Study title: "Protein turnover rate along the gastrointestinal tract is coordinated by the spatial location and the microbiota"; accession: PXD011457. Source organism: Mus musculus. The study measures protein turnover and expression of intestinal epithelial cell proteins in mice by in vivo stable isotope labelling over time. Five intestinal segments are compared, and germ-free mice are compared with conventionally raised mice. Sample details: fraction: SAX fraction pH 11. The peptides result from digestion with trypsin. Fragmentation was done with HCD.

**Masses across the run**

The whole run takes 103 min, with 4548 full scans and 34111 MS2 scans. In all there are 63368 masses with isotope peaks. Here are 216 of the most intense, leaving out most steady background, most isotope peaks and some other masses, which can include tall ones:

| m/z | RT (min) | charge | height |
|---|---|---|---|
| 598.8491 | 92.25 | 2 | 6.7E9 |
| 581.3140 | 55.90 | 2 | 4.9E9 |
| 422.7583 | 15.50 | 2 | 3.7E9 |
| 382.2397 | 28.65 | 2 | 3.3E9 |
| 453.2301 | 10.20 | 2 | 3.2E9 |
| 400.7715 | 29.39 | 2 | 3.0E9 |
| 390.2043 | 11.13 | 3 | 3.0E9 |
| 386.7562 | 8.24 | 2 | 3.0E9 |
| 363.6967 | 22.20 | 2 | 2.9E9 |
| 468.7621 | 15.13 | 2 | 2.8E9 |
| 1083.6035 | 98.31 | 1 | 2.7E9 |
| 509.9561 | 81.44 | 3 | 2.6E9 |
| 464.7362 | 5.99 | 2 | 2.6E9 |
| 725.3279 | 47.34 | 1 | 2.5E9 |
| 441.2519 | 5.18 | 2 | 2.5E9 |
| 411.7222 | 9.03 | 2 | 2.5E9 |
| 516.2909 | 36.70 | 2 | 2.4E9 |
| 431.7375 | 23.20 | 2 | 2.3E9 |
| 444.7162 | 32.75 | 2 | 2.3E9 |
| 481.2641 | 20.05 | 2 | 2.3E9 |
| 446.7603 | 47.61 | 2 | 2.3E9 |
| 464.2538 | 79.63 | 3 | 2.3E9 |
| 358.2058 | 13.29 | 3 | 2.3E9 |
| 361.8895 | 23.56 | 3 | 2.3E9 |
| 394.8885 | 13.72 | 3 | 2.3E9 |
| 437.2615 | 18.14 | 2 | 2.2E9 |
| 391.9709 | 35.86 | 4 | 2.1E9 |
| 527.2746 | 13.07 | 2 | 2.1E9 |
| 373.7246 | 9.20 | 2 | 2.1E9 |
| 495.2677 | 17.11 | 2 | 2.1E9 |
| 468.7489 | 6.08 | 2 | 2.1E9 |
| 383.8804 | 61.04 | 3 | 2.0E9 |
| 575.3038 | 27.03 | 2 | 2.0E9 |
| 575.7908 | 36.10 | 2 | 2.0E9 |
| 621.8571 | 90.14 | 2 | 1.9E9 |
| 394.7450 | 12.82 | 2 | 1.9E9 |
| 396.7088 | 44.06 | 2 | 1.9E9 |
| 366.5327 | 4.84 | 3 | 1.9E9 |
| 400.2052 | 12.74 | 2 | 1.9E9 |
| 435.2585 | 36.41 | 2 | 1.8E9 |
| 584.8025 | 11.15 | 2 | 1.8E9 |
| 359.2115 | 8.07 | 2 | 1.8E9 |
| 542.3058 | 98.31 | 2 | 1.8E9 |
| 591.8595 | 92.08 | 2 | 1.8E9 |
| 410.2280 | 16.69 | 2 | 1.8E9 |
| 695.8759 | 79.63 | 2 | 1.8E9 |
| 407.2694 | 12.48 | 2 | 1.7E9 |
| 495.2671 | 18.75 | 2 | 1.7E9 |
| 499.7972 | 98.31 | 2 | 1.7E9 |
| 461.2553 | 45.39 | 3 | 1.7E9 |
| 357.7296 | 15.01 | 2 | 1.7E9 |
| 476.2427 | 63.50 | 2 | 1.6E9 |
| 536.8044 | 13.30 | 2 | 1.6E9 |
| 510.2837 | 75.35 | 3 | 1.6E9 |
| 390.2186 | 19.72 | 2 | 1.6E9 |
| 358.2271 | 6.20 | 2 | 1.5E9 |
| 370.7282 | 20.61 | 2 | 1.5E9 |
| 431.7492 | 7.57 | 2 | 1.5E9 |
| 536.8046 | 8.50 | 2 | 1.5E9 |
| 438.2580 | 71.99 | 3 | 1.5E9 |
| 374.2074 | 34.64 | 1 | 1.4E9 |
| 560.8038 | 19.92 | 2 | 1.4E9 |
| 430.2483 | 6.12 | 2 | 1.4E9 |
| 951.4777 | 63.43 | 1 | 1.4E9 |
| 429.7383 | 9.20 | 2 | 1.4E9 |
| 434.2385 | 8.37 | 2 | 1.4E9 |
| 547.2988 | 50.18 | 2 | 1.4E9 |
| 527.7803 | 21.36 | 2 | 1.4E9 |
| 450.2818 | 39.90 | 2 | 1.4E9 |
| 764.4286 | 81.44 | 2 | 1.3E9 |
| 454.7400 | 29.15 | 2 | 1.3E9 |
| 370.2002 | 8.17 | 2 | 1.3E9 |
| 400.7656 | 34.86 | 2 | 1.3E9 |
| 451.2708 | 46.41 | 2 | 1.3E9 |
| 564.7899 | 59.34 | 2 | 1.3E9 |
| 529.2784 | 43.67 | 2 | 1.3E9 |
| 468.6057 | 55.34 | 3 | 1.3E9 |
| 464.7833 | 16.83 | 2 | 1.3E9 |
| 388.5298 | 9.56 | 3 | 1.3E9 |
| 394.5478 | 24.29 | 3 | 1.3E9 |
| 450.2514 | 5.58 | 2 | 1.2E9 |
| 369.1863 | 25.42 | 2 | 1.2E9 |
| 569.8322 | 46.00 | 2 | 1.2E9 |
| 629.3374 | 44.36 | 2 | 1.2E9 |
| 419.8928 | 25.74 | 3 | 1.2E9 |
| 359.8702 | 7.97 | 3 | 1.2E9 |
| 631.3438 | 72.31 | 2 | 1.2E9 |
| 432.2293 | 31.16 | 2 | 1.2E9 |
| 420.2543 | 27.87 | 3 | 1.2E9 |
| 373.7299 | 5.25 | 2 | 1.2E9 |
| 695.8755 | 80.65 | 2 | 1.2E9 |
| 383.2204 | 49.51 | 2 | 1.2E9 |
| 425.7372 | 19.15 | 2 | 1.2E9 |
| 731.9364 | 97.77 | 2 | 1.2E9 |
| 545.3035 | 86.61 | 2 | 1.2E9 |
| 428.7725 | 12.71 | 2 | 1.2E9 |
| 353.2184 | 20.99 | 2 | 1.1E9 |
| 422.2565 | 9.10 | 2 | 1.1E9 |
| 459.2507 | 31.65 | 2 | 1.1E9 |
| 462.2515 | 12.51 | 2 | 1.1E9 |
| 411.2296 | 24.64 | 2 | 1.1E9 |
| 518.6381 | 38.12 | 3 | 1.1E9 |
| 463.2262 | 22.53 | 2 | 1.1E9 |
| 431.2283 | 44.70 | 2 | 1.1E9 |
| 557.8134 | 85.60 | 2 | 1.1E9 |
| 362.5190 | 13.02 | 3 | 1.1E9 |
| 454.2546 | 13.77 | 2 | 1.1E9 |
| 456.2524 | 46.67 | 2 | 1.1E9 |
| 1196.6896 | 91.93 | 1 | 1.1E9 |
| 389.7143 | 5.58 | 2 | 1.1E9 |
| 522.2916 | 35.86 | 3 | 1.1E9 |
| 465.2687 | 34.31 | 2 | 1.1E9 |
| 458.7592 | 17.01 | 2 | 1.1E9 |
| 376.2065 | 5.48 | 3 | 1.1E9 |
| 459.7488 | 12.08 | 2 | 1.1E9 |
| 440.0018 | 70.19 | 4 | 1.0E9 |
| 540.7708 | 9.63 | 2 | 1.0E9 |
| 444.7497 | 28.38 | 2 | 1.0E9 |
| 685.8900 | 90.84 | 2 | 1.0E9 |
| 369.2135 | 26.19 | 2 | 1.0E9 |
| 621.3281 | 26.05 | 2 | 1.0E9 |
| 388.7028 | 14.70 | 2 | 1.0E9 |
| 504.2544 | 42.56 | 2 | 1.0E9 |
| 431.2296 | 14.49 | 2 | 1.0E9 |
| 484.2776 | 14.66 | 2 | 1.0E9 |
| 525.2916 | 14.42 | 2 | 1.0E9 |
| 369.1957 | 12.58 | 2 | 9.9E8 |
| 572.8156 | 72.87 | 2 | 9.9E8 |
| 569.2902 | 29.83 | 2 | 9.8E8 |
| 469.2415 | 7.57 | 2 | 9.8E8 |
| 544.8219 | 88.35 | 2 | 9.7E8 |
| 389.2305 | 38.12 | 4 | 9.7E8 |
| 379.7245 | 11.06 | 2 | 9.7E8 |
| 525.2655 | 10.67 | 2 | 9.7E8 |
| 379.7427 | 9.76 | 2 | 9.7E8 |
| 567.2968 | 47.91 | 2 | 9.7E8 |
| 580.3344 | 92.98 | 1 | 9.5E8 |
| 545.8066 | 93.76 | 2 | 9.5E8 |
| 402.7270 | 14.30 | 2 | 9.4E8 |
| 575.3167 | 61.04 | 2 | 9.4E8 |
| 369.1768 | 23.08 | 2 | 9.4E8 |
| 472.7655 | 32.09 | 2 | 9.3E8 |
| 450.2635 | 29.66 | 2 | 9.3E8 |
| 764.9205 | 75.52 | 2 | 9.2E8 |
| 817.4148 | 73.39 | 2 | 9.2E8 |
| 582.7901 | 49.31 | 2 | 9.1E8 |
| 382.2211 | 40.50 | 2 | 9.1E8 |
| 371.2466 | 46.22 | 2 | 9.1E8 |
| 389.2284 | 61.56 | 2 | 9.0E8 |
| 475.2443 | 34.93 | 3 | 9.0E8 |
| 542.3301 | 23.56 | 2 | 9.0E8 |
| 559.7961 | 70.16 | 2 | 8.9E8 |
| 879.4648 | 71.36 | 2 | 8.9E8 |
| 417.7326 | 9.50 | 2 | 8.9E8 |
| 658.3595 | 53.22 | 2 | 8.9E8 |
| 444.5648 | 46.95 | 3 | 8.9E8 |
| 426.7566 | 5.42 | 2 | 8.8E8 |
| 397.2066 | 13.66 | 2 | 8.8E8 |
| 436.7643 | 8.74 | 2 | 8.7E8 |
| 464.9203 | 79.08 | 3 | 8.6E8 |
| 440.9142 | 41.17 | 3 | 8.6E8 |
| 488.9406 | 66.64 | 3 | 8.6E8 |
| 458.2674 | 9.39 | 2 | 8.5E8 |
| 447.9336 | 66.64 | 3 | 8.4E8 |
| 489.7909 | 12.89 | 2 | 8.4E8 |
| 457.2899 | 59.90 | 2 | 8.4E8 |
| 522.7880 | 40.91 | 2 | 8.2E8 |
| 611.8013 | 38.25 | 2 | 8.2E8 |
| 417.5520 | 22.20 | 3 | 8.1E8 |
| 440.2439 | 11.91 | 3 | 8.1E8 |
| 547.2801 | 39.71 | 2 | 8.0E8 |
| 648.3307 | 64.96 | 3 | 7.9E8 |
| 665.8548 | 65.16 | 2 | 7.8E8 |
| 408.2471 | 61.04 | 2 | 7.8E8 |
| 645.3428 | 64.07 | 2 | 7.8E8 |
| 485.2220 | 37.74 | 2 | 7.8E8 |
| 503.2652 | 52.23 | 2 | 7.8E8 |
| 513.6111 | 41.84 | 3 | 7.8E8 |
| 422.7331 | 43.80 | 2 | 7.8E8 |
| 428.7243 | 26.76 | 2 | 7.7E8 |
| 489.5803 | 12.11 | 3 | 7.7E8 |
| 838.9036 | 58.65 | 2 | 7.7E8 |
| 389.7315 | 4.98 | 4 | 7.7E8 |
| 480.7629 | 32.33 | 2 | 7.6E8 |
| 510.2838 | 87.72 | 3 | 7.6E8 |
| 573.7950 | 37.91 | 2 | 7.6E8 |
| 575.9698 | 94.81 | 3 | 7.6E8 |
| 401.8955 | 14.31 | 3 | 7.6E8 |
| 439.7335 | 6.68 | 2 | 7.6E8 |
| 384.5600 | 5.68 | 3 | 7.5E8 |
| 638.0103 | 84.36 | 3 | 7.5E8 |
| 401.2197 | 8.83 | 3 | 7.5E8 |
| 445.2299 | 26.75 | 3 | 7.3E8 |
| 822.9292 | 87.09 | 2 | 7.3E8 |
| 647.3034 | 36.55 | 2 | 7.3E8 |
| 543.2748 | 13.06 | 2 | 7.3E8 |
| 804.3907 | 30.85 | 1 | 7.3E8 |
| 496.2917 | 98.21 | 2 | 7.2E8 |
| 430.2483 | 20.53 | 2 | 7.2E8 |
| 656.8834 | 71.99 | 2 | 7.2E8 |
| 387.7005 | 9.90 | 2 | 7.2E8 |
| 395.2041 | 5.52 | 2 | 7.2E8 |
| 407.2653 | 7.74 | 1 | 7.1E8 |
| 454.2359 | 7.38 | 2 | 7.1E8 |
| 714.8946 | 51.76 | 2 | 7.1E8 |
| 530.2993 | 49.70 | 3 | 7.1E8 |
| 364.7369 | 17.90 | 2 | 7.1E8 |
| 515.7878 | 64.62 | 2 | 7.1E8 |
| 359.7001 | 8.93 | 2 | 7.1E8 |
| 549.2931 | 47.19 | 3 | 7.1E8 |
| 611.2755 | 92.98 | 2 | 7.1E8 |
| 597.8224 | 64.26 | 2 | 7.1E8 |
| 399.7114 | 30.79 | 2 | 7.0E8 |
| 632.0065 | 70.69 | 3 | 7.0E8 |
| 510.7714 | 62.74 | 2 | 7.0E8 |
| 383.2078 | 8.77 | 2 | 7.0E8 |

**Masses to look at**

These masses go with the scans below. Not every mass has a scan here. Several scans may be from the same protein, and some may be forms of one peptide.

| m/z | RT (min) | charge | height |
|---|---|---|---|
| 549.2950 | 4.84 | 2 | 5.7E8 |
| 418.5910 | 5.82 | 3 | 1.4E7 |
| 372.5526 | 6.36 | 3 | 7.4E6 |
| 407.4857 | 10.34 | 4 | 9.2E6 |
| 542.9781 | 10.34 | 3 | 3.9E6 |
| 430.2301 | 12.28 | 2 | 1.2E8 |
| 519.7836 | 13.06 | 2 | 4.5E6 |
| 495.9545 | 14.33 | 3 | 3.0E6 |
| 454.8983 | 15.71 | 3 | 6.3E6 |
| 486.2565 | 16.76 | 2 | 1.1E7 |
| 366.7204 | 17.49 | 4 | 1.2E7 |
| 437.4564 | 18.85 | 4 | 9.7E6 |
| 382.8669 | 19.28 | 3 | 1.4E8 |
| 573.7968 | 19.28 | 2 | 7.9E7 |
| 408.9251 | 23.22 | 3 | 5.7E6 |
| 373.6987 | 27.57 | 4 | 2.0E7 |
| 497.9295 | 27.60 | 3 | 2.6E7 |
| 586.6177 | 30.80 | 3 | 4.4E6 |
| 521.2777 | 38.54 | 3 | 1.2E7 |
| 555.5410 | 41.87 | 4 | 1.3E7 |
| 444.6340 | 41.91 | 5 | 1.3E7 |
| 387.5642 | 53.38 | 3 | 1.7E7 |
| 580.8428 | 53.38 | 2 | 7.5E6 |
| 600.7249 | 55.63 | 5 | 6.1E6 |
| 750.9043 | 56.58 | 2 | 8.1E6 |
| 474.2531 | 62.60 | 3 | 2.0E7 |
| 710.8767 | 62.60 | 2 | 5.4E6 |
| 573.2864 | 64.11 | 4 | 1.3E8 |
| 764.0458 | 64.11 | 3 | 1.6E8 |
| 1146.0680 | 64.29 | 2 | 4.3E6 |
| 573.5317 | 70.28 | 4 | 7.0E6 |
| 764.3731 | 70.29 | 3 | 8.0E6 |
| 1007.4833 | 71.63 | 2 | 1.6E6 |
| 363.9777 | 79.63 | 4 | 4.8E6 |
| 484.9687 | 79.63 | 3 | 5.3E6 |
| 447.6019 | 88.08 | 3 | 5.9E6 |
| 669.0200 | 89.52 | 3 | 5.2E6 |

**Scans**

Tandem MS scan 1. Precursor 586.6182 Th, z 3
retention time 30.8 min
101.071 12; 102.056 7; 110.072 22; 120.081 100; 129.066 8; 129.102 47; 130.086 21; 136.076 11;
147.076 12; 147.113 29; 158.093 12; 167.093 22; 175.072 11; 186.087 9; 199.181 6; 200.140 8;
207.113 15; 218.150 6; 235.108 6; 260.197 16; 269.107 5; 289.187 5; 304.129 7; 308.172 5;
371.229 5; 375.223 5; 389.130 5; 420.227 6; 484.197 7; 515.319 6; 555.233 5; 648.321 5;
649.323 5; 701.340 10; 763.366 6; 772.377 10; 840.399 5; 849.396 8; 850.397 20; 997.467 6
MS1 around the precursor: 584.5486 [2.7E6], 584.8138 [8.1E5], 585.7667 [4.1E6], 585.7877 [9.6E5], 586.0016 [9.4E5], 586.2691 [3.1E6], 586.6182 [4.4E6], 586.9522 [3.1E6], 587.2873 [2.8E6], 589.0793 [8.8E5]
Fragment annotation: 101.071: immonium Q, 110.072: immonium H, 129.102: y1-18, 130.086: y1-17, 136.076: immonium Y, 147.113: y1, 158.093: a2, 186.087: b2, 200.140: y2-18, 218.150: y2, 289.187: y3, 420.227: y4, 701.340: y7, 772.377: y8, 840.399: b7-18
Possible sequences:
1. NAIH[+57.0215]TYTQAGSHMAAK (confidence 0.30)
2. none of these (confidence 0.70)
Source protein: Catalase (Cat, P24270), if the peptide is right

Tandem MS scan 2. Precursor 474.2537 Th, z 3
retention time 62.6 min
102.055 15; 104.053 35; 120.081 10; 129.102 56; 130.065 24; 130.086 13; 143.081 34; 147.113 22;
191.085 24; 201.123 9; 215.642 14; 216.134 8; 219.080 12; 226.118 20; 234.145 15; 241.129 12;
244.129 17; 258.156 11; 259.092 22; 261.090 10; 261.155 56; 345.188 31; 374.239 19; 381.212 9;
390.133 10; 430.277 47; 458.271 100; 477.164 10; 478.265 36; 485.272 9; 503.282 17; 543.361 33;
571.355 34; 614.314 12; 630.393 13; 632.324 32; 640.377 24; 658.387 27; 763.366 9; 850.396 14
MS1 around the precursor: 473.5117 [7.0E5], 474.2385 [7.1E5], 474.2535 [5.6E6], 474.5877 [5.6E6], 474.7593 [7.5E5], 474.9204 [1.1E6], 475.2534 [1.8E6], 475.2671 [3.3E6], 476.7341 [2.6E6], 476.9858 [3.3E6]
Fragment annotation: 102.055: immonium E, 104.053: immonium M, 129.102: y1-18, 130.086: y1-17, 147.113: y1, 191.085: internal SM-28, 201.123: internal SL, 219.080: internal SM, 241.129: b2-17, 244.129: y2-17, 258.156: b2, 259.092: internal EE, 261.090: internal ME, 261.155: y2, 345.188: b3, 374.239: y3, 390.133: internal MEE, 430.277: a4, 458.271: b4, 477.164: internal SMEE, 485.272: y4-18, 503.282: y4, 543.361: a5, 571.355: b5, 614.314: y5-18, 630.393: a6, 632.324: y5, 640.377: b6-18, 658.387: b6, 763.366: y6, 850.396: y7
Possible sequences:
1. TRSLISMEEINK (confidence 0.99)
Source protein: Translin-associated protein X (Tsnax, Q9QZE7)

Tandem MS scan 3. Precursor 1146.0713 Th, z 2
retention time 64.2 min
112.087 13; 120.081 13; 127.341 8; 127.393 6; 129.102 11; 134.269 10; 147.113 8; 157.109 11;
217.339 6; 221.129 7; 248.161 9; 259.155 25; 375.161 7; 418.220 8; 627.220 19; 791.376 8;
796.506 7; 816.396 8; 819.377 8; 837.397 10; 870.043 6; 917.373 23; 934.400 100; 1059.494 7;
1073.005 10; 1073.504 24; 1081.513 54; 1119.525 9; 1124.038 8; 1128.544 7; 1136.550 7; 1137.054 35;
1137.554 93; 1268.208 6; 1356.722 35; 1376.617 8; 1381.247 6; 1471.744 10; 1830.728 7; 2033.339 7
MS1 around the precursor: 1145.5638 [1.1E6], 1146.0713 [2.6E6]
Fragment annotation: 112.087: immonium R-17, 120.081: immonium F, 129.102: y1-18, 147.113: y1, 248.161: y2, 418.220: b3, 791.376: a7, 816.396: b14^2+, 819.377: b7, 917.373: b8-17, 934.400: b8, 1136.550: precursor-18^2+, 1137.054: precursor-17^2+, 1137.554: precursor-17^2+ 13C, 1356.722: y11, 1376.617: b12, 1471.744: y12
Possible sequences:
1. RFNSANEDNVTQVRTFYTK selected as M+1 (confidence 0.90)
Source protein: Catalase (Cat, P24270)

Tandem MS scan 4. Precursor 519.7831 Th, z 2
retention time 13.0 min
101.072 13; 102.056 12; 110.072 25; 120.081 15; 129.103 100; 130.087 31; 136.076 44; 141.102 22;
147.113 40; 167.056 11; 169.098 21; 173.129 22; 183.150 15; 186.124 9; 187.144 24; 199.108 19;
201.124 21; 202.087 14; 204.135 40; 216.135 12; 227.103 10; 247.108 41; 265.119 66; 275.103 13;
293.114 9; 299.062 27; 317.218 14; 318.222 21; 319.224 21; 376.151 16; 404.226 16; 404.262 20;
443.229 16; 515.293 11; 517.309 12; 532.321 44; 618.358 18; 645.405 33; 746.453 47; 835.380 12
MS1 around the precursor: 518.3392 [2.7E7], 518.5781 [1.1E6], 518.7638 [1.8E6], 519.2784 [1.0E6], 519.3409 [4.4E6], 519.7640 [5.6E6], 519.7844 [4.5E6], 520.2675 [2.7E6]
Fragment annotation: 101.072: immonium Q, 102.056: a1, 129.103: y1-18, 130.087: y1-17, 136.076: immonium Y, 147.113: y1, 265.119: a2, 275.103: b2-18, 293.114: b2, 376.151: b3-18, 404.262: y3, 515.293: y4-17, 532.321: y4, 645.405: y5, 746.453: y6
Possible sequences:
1. EYTLQTRK (confidence 0.99)
Source protein: Probable leucine--tRNA ligase, mitochondrial (Lars2, Q8VDC0)

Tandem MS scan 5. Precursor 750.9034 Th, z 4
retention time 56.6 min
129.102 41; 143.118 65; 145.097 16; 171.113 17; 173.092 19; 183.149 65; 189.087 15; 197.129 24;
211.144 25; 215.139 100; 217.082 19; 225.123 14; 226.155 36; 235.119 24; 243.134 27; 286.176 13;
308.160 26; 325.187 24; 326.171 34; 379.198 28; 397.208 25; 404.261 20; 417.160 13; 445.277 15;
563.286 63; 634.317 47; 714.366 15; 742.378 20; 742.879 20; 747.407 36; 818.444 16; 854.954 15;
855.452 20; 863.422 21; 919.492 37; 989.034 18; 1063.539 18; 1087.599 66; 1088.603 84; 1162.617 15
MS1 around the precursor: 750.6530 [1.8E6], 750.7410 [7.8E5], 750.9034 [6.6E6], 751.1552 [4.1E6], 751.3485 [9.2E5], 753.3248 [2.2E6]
Fragment annotation: 129.102: y1-18, 143.118: a2, 171.113: b2, 325.187: internal PLN, 326.171: y8^3+, 404.261: y3, 742.378: y13^2+, 742.879: y13^2+ 13C, 854.954: y15^2+, 855.452: y15^2+ 13C, 863.422: y7, 919.492: b18^2+, 1063.539: y9, 1162.617: y10
Possible sequences:
1. AVPLNASKQDGPLPKPHSVSLNDTETRK selected as M+1 (confidence 0.85)
2. none of these (confidence 0.15)
Source protein: Vesicle-associated membrane protein-associated protein A (Vapa, Q9WV55)

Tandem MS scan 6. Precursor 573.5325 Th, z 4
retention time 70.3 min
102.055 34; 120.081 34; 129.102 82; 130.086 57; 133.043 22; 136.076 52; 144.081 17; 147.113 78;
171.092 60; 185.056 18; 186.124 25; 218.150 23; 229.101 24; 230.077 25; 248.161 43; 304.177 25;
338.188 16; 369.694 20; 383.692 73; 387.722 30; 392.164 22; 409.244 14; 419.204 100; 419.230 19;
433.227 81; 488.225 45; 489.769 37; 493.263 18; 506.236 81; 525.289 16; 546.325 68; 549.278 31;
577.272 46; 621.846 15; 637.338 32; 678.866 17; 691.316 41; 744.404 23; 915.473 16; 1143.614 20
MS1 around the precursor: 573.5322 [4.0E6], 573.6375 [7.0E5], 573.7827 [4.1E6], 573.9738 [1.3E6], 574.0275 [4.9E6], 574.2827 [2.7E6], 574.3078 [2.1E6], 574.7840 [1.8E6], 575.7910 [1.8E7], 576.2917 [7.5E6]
Fragment annotation: 102.055: immonium E, 120.081: immonium F, 129.102: y1-18, 130.086: y1-17, 136.076: immonium Y, 144.081: b2-17^2+, 147.113: y1, 230.077: internal DN, 248.161: y2, 304.177: b2, 419.204: b3, 488.225: b4-18, 506.236: b4, 549.278: a5, 577.272: b5, 621.846: y10^2+, 678.866: y11^2+, 691.316: b6, 1143.614: y9
Possible sequences:
1. RFN[+0.9840]SANEDNVTQVRTFYTK (confidence 0.99)
Source protein: Catalase (Cat, P24270)

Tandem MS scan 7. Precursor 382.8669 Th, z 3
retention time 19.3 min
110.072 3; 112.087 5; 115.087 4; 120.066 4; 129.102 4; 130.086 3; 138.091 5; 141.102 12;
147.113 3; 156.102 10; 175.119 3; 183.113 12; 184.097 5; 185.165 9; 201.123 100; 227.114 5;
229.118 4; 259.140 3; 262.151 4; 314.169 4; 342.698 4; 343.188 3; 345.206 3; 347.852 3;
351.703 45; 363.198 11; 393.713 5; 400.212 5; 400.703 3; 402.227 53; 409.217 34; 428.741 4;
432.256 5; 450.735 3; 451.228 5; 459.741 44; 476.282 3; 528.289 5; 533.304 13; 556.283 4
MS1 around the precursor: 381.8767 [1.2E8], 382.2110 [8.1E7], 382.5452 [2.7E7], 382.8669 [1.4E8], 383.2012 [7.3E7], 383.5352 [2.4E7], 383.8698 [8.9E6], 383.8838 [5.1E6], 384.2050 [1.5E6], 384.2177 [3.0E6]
Fragment annotation: 112.087: immonium R-17, 120.066: y1, 201.123: a2, 229.118: b2, 259.140: y2-17, 345.206: y6^2+, 363.198: y3, 393.713: y7-17^2+, 402.227: y7^2+, 450.735: y8-18^2+, 451.228: y8-17^2+, 459.741: y8^2+, 476.282: y4, 533.304: y5
Possible sequences:
1. DLDNRGLSRT (confidence 0.99)
Source protein: Dolichyl-diphosphooligosaccharide--protein glycosyltransferase subunit STT3A (Stt3a, P46978)

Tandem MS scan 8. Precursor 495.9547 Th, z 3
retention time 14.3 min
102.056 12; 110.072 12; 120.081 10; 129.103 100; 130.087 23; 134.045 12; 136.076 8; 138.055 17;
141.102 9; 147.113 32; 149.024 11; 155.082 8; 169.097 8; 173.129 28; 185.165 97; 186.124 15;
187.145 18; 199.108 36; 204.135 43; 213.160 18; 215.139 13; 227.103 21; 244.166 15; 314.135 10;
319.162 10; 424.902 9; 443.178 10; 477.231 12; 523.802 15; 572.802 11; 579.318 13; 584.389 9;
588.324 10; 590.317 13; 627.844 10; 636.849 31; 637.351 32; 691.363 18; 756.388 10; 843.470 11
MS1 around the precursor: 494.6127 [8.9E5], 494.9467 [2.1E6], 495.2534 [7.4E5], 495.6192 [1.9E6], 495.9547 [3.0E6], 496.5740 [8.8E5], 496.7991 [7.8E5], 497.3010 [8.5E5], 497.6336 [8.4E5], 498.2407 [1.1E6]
Fragment annotation: none made
Possible sequences: not identified

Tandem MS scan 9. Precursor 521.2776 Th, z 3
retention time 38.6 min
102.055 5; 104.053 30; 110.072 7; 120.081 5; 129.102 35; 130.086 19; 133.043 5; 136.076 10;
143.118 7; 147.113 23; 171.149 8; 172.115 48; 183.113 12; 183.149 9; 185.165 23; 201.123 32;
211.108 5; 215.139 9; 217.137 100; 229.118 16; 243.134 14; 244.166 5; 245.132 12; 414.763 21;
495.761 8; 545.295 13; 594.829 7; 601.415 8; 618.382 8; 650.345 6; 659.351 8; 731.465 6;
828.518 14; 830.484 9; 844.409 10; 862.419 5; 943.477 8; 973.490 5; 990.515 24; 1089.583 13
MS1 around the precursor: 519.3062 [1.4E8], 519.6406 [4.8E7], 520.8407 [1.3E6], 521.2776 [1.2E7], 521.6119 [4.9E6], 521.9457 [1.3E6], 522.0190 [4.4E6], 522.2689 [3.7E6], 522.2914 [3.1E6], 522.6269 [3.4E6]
Fragment annotation: 102.055: immonium E, 104.053: immonium M, 129.102: y1-18, 130.086: y1-17, 133.043: immonium C(cam), 147.113: y1, 201.123: internal EV-28, 211.108: internal EV-18, 215.139: internal IE-28, 217.137: a2, 229.118: internal EV, 243.134: internal IE, 245.132: b2, 495.761: y8^2+, 545.295: y9^2+, 594.829: y10^2+, 601.415: y5, 650.345: y11-18^2+, 659.351: y11^2+, 830.484: y7, 973.490: y8-17, 990.515: y8, 1089.583: y9
Possible sequences:
1. MIEVVC[+57.0215]NDRLGKK (confidence 0.99)
Source protein: Ubiquitin-like protein 5 (Ubl5, Q9EPV8)

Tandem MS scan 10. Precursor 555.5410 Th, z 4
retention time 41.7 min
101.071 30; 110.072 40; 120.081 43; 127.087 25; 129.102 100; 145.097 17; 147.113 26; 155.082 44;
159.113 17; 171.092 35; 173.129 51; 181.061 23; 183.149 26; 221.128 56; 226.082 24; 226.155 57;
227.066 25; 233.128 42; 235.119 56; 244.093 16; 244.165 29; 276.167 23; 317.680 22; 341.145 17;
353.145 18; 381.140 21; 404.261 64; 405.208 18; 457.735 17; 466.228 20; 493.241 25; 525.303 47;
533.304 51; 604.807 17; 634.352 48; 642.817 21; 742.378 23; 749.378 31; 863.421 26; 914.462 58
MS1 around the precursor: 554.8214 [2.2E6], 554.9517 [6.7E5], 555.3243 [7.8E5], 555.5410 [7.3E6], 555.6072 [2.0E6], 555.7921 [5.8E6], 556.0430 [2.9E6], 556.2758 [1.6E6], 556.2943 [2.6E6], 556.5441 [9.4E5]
Fragment annotation: 101.071: a1, 110.072: immonium H, 129.102: y1-18, 147.113: y1, 226.082: b2-18, 227.066: b2-17, 244.093: b2, 317.680: y5^2+, 381.140: b4-17, 404.261: y3, 493.241: b5-18, 533.304: y4, 634.352: y5, 742.378: y13^2+, 749.378: y6, 863.421: y7
Possible sequences:
1. QDGPLPKPHSVSLNDTETRK (confidence 0.90)
Source protein: Vesicle-associated membrane protein-associated protein A (Vapa, Q9WV55)

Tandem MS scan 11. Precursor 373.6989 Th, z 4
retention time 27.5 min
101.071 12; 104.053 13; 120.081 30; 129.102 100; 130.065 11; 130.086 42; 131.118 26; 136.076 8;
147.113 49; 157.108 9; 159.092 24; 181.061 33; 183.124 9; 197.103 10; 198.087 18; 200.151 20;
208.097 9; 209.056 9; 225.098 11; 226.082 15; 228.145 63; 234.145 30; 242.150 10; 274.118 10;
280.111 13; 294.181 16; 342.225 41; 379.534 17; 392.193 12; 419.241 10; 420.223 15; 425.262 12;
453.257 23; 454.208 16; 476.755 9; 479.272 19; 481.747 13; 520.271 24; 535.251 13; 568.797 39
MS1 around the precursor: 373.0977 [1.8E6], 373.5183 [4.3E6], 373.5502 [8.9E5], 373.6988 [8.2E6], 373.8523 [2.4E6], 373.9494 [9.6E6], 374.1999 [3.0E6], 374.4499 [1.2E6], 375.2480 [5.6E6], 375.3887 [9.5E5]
Fragment annotation: 101.071: immonium Q, 120.081: immonium F, 129.102: y1-18, 130.086: y1-17, 147.113: y1, 242.150: b2, 294.181: y2, 379.534: y9^3+, 419.241: y6^2+, 454.208: y3, 476.755: y7^2+, 520.271: y8^2+, 568.797: y9^2+
Possible sequences:
1. LQNPSDRKVC[+57.0215]FK (confidence 0.99)
Source protein: Vesicle-associated membrane protein-associated protein A (Vapa, Q9WV55)

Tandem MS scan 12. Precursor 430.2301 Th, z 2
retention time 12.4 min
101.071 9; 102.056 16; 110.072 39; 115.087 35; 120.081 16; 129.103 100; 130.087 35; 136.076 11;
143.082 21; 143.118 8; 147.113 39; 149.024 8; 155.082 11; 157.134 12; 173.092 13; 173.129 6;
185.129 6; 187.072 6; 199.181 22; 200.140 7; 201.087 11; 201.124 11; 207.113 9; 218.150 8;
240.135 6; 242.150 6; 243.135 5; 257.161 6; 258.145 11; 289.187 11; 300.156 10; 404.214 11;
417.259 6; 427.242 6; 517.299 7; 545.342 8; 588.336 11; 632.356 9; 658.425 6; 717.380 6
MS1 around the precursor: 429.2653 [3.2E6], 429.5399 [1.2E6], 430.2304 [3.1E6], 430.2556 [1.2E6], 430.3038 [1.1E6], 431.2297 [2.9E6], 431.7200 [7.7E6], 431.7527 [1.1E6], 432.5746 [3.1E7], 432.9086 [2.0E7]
Fragment annotation: 102.056: immonium E, 115.087: a2, 129.103: y1-18, 130.087: y1-17, 143.082: b2, 147.113: y1, 200.140: y2-18, 201.124: y2-17, 218.150: y2, 289.187: y3, 300.156: internal ALD, 404.214: y4, 517.299: y5, 588.336: y6, 717.380: y7
Possible sequences:
1. AAEALDAAK (confidence 0.99)
Source protein: Intestinal-type alkaline phosphatase (Iap, P24822) (or a close relative)

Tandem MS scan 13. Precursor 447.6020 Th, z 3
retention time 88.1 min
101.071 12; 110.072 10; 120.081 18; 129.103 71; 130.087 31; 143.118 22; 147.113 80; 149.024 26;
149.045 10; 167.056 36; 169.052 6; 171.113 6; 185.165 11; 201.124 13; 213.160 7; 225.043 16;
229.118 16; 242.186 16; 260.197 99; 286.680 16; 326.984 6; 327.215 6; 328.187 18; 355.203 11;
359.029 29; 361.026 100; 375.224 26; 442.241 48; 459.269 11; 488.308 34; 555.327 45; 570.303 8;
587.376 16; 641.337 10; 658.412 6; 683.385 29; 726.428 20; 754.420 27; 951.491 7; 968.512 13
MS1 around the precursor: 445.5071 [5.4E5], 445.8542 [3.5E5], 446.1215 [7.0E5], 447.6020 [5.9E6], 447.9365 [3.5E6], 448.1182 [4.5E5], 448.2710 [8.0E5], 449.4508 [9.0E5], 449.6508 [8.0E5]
Fragment annotation: 101.071: immonium Q, 129.103: y1-18, 130.087: y1-17, 143.118: a2, 147.113: y1, 171.113: b2, 185.165: internal VL-28, 201.124: internal LD-28, 213.160: internal VL, 229.118: internal LD, 242.186: y2-18, 260.197: y2, 327.215: b3, 328.187: internal VLD, 375.224: y3, 442.241: internal GRLD, 488.308: y4, 555.327: b5, 587.376: y5, 658.412: y6, 683.385: b6, 726.428: a7, 754.420: b7
Possible sequences:
1. LGRLDQAVLDLK (confidence 0.99)
Source protein: Protein unc-45 homolog A (Unc45a, Q99KD5)

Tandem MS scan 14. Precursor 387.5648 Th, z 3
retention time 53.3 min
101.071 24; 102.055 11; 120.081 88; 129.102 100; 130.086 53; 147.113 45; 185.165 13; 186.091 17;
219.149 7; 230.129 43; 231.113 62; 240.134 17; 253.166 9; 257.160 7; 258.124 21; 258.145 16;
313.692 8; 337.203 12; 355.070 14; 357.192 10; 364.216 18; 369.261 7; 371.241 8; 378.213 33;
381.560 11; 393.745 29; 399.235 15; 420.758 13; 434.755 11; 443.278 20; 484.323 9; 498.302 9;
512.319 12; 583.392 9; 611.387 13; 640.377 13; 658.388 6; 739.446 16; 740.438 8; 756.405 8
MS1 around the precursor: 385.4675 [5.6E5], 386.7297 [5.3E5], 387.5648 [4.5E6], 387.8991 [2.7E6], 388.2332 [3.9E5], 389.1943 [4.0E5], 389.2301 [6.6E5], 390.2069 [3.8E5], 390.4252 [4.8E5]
Fragment annotation: 101.071: a1, 102.055: immonium E, 120.081: immonium F, 129.102: y1-18, 130.086: y1-17, 147.113: y1, 257.160: y2-18, 258.124: b2-18, 258.145: y2-17, 313.692: b5-18^2+, 337.203: y5^2+, 357.192: b3-18, 369.261: internal VIR, 378.213: b6-18^2+, 381.560: precursor-18^3+, 393.745: y6^2+, 399.235: internal IRE, 434.755: b7-18^2+, 443.278: y7^2+, 498.302: internal VIRE, 512.319: internal IREL, 756.405: b6-17
Possible sequences:
1. QFVIRELQK (confidence 0.99)
Source protein: Sulfate transporter (Slc26a2, Q62273)

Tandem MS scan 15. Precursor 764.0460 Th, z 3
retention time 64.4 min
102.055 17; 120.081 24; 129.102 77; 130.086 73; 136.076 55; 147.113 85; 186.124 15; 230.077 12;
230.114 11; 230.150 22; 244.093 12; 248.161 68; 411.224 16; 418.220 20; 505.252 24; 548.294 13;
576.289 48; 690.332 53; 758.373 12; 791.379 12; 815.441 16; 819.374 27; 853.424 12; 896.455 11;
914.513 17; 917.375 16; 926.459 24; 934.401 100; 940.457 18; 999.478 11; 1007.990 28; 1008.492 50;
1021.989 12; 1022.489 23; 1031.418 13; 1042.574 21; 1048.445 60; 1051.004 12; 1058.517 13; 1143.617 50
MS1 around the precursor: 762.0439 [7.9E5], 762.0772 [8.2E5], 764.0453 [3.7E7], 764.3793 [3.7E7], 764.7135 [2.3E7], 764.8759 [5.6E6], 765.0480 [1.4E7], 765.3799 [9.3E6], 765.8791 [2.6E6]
Compared with scan 6, the neutral mass is about 0.98 Da lighter. The peaks in common include that scan's y1, y2 and y9. Moved by the same mass: that scan's b3 to 418.220, b4 to 505.252, b5 to 576.289, b6 to 690.332.
Fragment annotation: 102.055: immonium E, 120.081: immonium F, 129.102: y1-18, 130.086: y1-17, 136.076: immonium Y, 147.113: y1, 230.077: internal DN, 230.114: internal TQ, 230.150: y2-18, 244.093: internal NE, 248.161: y2, 411.224: y3, 418.220: b3, 505.252: b4, 548.294: a5, 576.289: b5, 690.332: b6, 758.373: precursor-17^3+, 791.379: a7, 815.441: y6, 819.374: b7, 914.513: y7, 917.375: b8-17, 934.401: b8, 940.457: b16^2+, 1021.989: b17^2+, 1022.489: b17^2+ 13C, 1031.418: b9-17, 1042.574: y8, 1048.445: b9, 1058.517: y18-18^2+, 1143.617: y9
Possible sequences:
1. RFNSANEDNVTQVRTFYTK (confidence 0.99)
Source protein: Catalase (Cat, P24270)

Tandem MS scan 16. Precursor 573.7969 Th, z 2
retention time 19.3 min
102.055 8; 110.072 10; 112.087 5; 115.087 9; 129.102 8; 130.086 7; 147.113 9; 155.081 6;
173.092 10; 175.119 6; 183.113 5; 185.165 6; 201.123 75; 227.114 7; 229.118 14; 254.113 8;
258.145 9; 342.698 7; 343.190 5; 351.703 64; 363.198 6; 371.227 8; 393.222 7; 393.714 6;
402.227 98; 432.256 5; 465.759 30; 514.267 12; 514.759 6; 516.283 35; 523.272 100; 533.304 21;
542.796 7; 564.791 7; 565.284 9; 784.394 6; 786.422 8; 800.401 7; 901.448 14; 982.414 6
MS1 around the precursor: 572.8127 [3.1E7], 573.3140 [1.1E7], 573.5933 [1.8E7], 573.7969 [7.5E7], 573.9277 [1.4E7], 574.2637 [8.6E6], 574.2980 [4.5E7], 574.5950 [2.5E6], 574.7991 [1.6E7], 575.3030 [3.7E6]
The same neutral mass as scan 7, in a different charge state and at about the same time. Recurring here: scan 7's b2, y3, y5 and y7^2+.
Fragment annotation: 102.055: y1-18, 112.087: immonium R-17, 201.123: a2, 229.118: b2, 258.145: internal GLS, 363.198: y3, 393.222: y7-18^2+, 393.714: y7-17^2+, 402.227: y7^2+, 514.267: b9^2+, 516.283: y9^2+, 533.304: y5, 564.791: precursor-18^2+, 565.284: precursor-17^2+, 784.394: b7, 786.422: y7-17, 901.448: y8-17
Possible sequences:
1. DLDNRGLSRT (confidence 0.99)
Source protein: Dolichyl-diphosphooligosaccharide--protein glycosyltransferase subunit STT3A (Stt3a, P46978)

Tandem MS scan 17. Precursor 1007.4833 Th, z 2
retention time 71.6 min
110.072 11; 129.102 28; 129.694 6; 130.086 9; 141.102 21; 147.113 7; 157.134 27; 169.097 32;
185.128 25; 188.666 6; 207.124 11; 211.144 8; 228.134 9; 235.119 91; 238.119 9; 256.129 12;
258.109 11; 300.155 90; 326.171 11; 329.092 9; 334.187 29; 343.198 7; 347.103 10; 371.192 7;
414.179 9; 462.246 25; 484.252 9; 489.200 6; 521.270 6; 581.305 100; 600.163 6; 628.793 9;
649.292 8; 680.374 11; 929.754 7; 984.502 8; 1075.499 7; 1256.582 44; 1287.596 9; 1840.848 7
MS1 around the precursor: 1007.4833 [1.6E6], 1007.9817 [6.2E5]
Fragment annotation: none made
Possible sequences: no peptide assigned

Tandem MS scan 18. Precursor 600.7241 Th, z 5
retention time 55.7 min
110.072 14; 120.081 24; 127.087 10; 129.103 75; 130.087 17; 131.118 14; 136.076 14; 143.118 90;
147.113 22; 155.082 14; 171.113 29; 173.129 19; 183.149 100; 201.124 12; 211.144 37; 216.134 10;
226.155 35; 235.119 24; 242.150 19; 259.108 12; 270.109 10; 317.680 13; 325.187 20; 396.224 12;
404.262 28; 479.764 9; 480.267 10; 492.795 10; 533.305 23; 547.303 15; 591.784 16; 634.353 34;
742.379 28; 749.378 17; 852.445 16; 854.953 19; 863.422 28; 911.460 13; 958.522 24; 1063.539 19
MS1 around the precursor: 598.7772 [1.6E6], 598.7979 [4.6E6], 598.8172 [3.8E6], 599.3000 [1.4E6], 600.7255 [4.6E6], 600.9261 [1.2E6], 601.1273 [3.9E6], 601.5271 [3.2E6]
Against scan 10, this peptide measures about 780.45 Da heavier. The peaks in common include scan 10's y1, y3, y4, y5, y5^2+, y6, y7 and y13^2+.
Fragment annotation: 110.072: immonium H, 129.103: y1-18, 130.087: y1-17, 143.118: a2, 147.113: y1, 171.113: b2, 270.109: internal DGP, 317.680: y5^2+, 325.187: internal PLN, 396.224: internal PLNA, 404.262: y3, 533.305: y4, 634.353: y5, 742.379: y13^2+, 749.378: y6, 854.953: y15^2+, 863.422: y7, 1063.539: y9
Possible sequences:
1. AVPLNASKQDGPLPKPHSVSLNDTETRK (confidence 0.90)
Source protein: Vesicle-associated membrane protein-associated protein A (Vapa, Q9WV55)

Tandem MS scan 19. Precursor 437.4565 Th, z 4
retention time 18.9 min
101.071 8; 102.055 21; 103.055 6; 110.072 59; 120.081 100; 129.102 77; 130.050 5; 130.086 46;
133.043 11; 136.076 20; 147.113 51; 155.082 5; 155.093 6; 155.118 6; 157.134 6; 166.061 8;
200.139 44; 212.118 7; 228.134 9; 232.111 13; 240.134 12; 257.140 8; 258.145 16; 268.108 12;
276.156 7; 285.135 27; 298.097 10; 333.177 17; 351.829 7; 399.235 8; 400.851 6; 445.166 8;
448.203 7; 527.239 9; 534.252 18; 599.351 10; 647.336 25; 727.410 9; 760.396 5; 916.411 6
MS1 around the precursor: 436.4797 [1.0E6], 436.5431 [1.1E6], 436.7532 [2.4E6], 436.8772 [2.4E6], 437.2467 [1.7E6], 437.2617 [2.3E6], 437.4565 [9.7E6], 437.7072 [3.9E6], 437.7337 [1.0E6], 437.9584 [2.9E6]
Fragment annotation: 102.055: immonium E, 110.072: immonium H, 120.081: immonium F, 129.102: y1-18, 130.086: y1-17, 133.043: immonium C(cam), 147.113: y1, 257.140: a2, 258.145: y2-18, 276.156: y2, 285.135: b2, 298.097: internal HC[+57.0215], 333.177: y3, 400.851: b9^3+, 445.166: b3, 448.203: y4, 534.252: b8-18^2+
Possible sequences:
1. FHC[+57.0215]VC[+57.0215]KRPDVDGEK (confidence 0.99)
Source protein: Small ribosomal subunit protein bS1m (Mrps28, Q9CY16)

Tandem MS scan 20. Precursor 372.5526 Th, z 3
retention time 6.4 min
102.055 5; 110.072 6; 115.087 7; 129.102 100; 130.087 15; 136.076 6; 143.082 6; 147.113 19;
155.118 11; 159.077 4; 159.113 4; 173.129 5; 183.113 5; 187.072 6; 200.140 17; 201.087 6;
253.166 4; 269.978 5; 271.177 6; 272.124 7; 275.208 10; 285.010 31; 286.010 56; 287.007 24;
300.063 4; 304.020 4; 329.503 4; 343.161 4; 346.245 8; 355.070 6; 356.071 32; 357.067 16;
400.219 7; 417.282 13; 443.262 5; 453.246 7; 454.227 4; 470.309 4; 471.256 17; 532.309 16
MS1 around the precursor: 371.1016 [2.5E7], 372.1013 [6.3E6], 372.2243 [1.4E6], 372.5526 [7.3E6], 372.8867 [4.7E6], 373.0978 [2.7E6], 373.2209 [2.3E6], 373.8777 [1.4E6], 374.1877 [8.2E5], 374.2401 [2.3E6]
Fragment annotation: 102.055: immonium E, 129.102: y1-18, 130.087: y1-17, 147.113: y1, 183.113: b2-17, 200.140: b2, 253.166: b3-18, 271.177: b3, 272.124: internal AAE, 275.208: y2, 343.161: internal AAEA, 346.245: y3, 400.219: b4, 417.282: y4, 443.262: a5, 453.246: b5-18, 454.227: b5-17, 471.256: b5, 532.309: y5
Possible sequences:
1. KAAEALDAAKK (confidence 0.99)
Source protein: Intestinal-type alkaline phosphatase (Iap, P24822) (or a close relative)

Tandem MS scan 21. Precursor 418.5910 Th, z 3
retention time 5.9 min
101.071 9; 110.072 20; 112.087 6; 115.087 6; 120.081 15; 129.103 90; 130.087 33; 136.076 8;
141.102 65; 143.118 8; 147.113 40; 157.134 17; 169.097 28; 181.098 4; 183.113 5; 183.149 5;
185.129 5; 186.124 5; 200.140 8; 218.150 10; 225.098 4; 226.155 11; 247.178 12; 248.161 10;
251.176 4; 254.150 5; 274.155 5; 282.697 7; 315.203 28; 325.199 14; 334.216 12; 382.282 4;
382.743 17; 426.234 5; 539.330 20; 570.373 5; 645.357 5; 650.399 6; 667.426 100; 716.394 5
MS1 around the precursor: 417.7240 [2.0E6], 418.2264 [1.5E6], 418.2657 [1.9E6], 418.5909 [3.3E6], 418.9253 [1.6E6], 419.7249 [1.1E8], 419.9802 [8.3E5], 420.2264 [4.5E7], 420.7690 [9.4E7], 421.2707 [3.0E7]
Fragment annotation: 101.071: immonium Q, 129.103: y1-18, 130.087: y1-17, 147.113: y1, 183.113: b2-17, 200.140: b2, 218.150: y2, 315.203: y3, 426.234: y4-17, 645.357: y6, 716.394: y7
Possible sequences:
1. KAKPLATTQPAK (confidence 0.99)
Source protein: Microtubule-associated protein 4 (Map4, P27546)

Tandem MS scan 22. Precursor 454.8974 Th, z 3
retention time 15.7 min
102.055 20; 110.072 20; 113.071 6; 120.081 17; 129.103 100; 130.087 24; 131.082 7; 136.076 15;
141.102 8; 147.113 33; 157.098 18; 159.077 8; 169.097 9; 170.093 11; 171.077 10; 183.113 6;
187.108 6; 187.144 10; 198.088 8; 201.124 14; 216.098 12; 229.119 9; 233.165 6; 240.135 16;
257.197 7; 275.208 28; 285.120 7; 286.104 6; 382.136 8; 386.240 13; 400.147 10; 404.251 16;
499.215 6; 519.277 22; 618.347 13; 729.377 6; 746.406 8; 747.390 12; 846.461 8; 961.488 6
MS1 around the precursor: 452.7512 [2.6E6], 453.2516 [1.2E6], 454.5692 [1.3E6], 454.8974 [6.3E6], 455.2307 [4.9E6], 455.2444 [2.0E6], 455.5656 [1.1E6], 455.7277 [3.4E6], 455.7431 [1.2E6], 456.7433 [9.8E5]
Fragment annotation: 102.055: immonium E, 129.103: b2^2+, 130.087: y1-17, 131.082: y2^2+, 147.113: y1, 198.088: internal SAG-18, 216.098: internal SAG, 257.197: b2, 386.240: b3
Possible sequences:
1. KKEWWESAGNK (confidence 0.90)
Source protein: Brefeldin A-inhibited guanine nucleotide-exchange protein 3 (Arfgef3, Q3UGY8)

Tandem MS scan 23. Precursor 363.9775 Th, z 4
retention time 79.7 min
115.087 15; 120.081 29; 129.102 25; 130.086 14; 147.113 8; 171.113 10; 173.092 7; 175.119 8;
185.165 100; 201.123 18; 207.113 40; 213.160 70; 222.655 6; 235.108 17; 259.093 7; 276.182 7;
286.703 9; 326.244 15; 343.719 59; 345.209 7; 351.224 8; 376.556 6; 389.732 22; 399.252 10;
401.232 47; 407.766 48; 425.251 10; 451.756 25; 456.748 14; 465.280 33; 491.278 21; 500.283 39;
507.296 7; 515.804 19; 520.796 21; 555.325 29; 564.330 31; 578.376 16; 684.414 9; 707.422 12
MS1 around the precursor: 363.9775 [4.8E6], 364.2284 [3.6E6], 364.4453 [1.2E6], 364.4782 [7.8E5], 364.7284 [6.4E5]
Fragment annotation: 129.102: y1-18, 130.086: y1-17, 147.113: y1, 185.165: a2, 213.160: b2, 286.703: y4^2+, 326.244: b3, 351.224: y5^2+, 376.556: y9^3+, 399.252: y6-17^2+, 407.766: y6^2+, 465.280: y7^2+, 515.804: y8^2+, 555.325: y9-18^2+, 564.330: y9^2+, 684.414: y5-17
Possible sequences:
1. IVIPTDLERLRK (confidence 0.99)
Source protein: Syntaxin-17 (Stx17, Q9D0I4)

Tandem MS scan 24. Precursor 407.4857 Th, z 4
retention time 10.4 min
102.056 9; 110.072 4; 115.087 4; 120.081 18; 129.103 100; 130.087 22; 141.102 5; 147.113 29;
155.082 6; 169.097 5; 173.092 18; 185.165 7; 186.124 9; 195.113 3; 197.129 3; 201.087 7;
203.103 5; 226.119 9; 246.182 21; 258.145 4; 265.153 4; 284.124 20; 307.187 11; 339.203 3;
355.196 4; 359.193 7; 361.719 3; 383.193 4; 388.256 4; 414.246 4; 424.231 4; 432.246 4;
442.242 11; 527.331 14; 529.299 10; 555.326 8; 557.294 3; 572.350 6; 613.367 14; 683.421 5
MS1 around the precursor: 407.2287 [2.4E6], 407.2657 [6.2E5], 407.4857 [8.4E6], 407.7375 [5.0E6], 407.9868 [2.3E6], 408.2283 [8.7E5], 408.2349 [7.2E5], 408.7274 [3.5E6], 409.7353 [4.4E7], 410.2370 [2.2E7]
Fragment annotation: 102.056: immonium E, 129.103: y1-18, 130.087: y1-17, 147.113: y1, 246.182: y2, 265.153: y5^2+, 284.124: internal PAD, 359.193: internal KTE, 383.193: internal PADV, 414.246: a4, 424.231: b4-18, 432.246: y4, 442.242: b4, 527.331: a5, 529.299: y5, 555.326: b5, 683.421: b6
Possible sequences:
1. RPTSIKTEGKPADVK (confidence 0.99)
Source protein: Microtubule-associated protein 4 (Map4, P27546)

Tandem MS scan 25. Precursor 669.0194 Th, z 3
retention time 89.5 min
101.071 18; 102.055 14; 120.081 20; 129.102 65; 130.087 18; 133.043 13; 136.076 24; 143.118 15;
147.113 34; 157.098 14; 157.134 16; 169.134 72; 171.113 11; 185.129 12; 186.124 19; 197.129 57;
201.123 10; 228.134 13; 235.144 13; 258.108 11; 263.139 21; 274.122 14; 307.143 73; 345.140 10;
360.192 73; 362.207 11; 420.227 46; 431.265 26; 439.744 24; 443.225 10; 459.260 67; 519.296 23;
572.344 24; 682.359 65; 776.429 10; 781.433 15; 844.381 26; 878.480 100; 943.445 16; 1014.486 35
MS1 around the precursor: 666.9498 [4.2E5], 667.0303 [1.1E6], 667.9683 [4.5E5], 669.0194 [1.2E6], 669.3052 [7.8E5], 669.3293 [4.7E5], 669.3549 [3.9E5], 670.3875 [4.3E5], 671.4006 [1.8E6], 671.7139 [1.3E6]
Fragment annotation: 101.071: immonium Q, 102.055: immonium E, 129.102: y1-18, 130.087: y1-17, 133.043: immonium C(cam), 136.076: immonium Y, 143.118: internal VA-28, 147.113: y1, 157.098: internal GV, 157.134: internal AL-28, 169.134: internal PV-28, 171.113: internal VA, 185.129: internal AL, 186.124: b2, 197.129: internal PV, 228.134: internal GVA, 235.144: internal VY-28, 258.108: internal QE, 263.139: internal VY, 274.122: internal IC[+57.0215], 307.143: y2, 345.140: internal QES, 360.192: internal PVY, 362.207: internal VYV, 420.227: y3, 439.744: y7^2+, 443.225: b4, 459.260: internal PVYV, 519.296: y4, 572.344: internal PVYVI, 682.359: y5, 781.433: y6, 844.381: b8, 878.480: y7, 943.445: b9, 1014.486: b10
Possible sequences:
1. GKQESQEGVALPVYVIC[+57.0215]K (confidence 0.99)
Source protein: Adenylyltransferase and sulfurtransferase MOCS3 (Mocs3, A2BDX3)

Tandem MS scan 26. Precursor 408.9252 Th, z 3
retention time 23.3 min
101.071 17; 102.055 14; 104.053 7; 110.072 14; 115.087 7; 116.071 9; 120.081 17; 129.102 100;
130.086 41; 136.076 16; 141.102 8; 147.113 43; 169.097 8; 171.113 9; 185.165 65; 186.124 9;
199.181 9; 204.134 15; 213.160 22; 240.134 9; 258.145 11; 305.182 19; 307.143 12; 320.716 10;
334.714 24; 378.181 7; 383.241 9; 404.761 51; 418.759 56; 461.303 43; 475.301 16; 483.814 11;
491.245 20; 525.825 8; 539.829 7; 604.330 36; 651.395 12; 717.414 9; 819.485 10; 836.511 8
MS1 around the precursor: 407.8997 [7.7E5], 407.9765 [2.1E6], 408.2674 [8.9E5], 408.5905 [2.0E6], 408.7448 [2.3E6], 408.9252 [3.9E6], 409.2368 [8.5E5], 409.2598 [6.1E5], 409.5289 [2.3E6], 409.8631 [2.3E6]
Fragment annotation: 101.071: immonium Q, 102.055: immonium E, 129.102: y1-18, 130.086: y1-17, 147.113: y1, 258.145: y2-17, 334.714: b5^2+, 383.241: b6^2+, 418.759: b7^2+, 475.301: b8^2+, 651.395: b5-17, 819.485: b7-17, 836.511: b7
Possible sequences:
1. LRRLEPAIQK selected as M+1 (confidence 0.99)
Source protein: Syntaxin-17 (Stx17, Q9D0I4)

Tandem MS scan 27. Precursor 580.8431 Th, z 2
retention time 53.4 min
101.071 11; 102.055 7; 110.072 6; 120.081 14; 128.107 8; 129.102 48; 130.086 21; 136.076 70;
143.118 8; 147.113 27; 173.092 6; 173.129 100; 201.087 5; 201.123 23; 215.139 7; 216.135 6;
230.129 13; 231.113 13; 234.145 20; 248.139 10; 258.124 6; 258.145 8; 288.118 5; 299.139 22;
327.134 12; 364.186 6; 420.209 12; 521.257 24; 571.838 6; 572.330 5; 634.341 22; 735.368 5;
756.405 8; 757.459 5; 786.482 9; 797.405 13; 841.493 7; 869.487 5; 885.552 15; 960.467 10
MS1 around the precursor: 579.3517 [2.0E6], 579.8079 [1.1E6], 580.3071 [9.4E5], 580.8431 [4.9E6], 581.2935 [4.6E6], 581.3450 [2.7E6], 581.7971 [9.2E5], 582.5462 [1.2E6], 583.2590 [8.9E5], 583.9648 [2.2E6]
Fragment annotation: 101.071: a1, 102.055: immonium E, 120.081: immonium F, 129.102: y1-18, 130.086: y1-17, 147.113: y1, 248.139: a2, 258.124: b2-18, 258.145: y2-17, 571.838: precursor-18^2+, 572.330: precursor-17^2+, 756.405: b6-17, 786.482: y6, 869.487: b7-17, 885.552: y7
Possible sequences:
1. QFVIRELQK (confidence 0.90)
Source protein: Sulfate transporter (Slc26a2, Q62273)

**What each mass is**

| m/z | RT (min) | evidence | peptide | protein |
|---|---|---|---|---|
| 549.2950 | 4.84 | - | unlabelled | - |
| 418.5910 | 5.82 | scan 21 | KAKPLATTQPAK | Map4 |
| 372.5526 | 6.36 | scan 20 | KAAEALDAAKK | Iap (or a close relative) |
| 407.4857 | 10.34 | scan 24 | RPTSIKTEGKPADVK | Map4 |
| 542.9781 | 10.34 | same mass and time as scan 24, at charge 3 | RPTSIKTEGKPADVK | Map4 |
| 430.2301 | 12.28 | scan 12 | AAEALDAAK | Iap (or a close relative) |
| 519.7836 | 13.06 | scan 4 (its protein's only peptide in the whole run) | EYTLQTRK | Lars2 (rests on one peptide) |
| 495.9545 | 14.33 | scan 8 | unlabelled | - |
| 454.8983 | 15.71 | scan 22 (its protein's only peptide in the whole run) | KKEWWESAGNK | Arfgef3 (rests on one peptide) |
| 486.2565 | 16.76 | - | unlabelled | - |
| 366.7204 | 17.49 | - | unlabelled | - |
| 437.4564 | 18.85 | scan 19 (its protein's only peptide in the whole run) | FHC[+57.0215]VC[+57.0215]KRPDVDGEK | Mrps28 (rests on one peptide) |
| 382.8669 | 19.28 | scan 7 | DLDNRGLSRT | Stt3a |
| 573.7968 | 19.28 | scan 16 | DLDNRGLSRT | Stt3a |
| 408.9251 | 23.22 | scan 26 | LRRLEPAIQK selected as M+1 | Stx17 |
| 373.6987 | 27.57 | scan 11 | LQNPSDRKVC[+57.0215]FK | Vapa |
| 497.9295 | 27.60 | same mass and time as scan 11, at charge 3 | LQNPSDRKVC[+57.0215]FK | Vapa |
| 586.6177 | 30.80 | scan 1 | NAIH[+57.0215]TYTQAGSHMAAK (only a guess) | Cat, if the peptide is right |
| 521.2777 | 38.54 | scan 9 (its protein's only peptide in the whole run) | MIEVVC[+57.0215]NDRLGKK | Ubl5 (rests on one peptide) |
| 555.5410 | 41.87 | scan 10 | QDGPLPKPHSVSLNDTETRK | Vapa |
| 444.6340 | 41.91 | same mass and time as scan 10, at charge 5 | QDGPLPKPHSVSLNDTETRK | Vapa |
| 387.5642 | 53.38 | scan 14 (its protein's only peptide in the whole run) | QFVIRELQK | Slc26a2 (rests on one peptide) |
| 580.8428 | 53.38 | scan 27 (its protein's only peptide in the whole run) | QFVIRELQK | Slc26a2 (rests on one peptide) |
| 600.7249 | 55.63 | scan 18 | AVPLNASKQDGPLPKPHSVSLNDTETRK | Vapa |
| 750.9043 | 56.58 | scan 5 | AVPLNASKQDGPLPKPHSVSLNDTETRK selected as M+1 | Vapa |
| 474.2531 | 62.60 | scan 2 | TRSLISMEEINK | Tsnax |
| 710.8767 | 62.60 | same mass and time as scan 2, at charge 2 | TRSLISMEEINK | Tsnax |
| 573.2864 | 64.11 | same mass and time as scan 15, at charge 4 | RFNSANEDNVTQVRTFYTK | Cat |
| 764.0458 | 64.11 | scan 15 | RFNSANEDNVTQVRTFYTK | Cat |
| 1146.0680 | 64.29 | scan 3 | RFNSANEDNVTQVRTFYTK selected as M+1 | Cat |
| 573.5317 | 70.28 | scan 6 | RFN[+0.9840]SANEDNVTQVRTFYTK | Cat |
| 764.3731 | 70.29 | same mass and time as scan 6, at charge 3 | RFN[+0.9840]SANEDNVTQVRTFYTK | Cat |
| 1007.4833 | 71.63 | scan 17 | unlabelled | - |
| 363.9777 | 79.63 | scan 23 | IVIPTDLERLRK | Stx17 |
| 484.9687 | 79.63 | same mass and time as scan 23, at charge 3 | IVIPTDLERLRK | Stx17 |
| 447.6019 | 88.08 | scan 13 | LGRLDQAVLDLK | Unc45a |
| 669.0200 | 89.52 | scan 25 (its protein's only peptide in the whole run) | GKQESQEGVALPVYVIC[+57.0215]K | Mocs3 (rests on one peptide) |

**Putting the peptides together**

- Scans 5, 10, 11 and 18: 3 peptides of Vesicle-associated membrane protein-associated protein A (Vapa, Q9WV55). These scans cover residues 39-50 and 147-174 of its 249 residues.
- Scans 12 and 20: 2 peptides of Intestinal-type alkaline phosphatase (Iap, P24822). These scans cover residues 34-44 of its 559 residues. Each could also come from a close relative.
- Scans 21 and 24: 2 peptides of Microtubule-associated protein 4 (Map4, P27546). These scans cover residues 671-682 and 806-820 of its 1125 residues.
- Scans 23 and 26: 2 peptides of Syntaxin-17 (Stx17, Q9D0I4). These scans cover residues 10-19 and 23-34 of its 301 residues.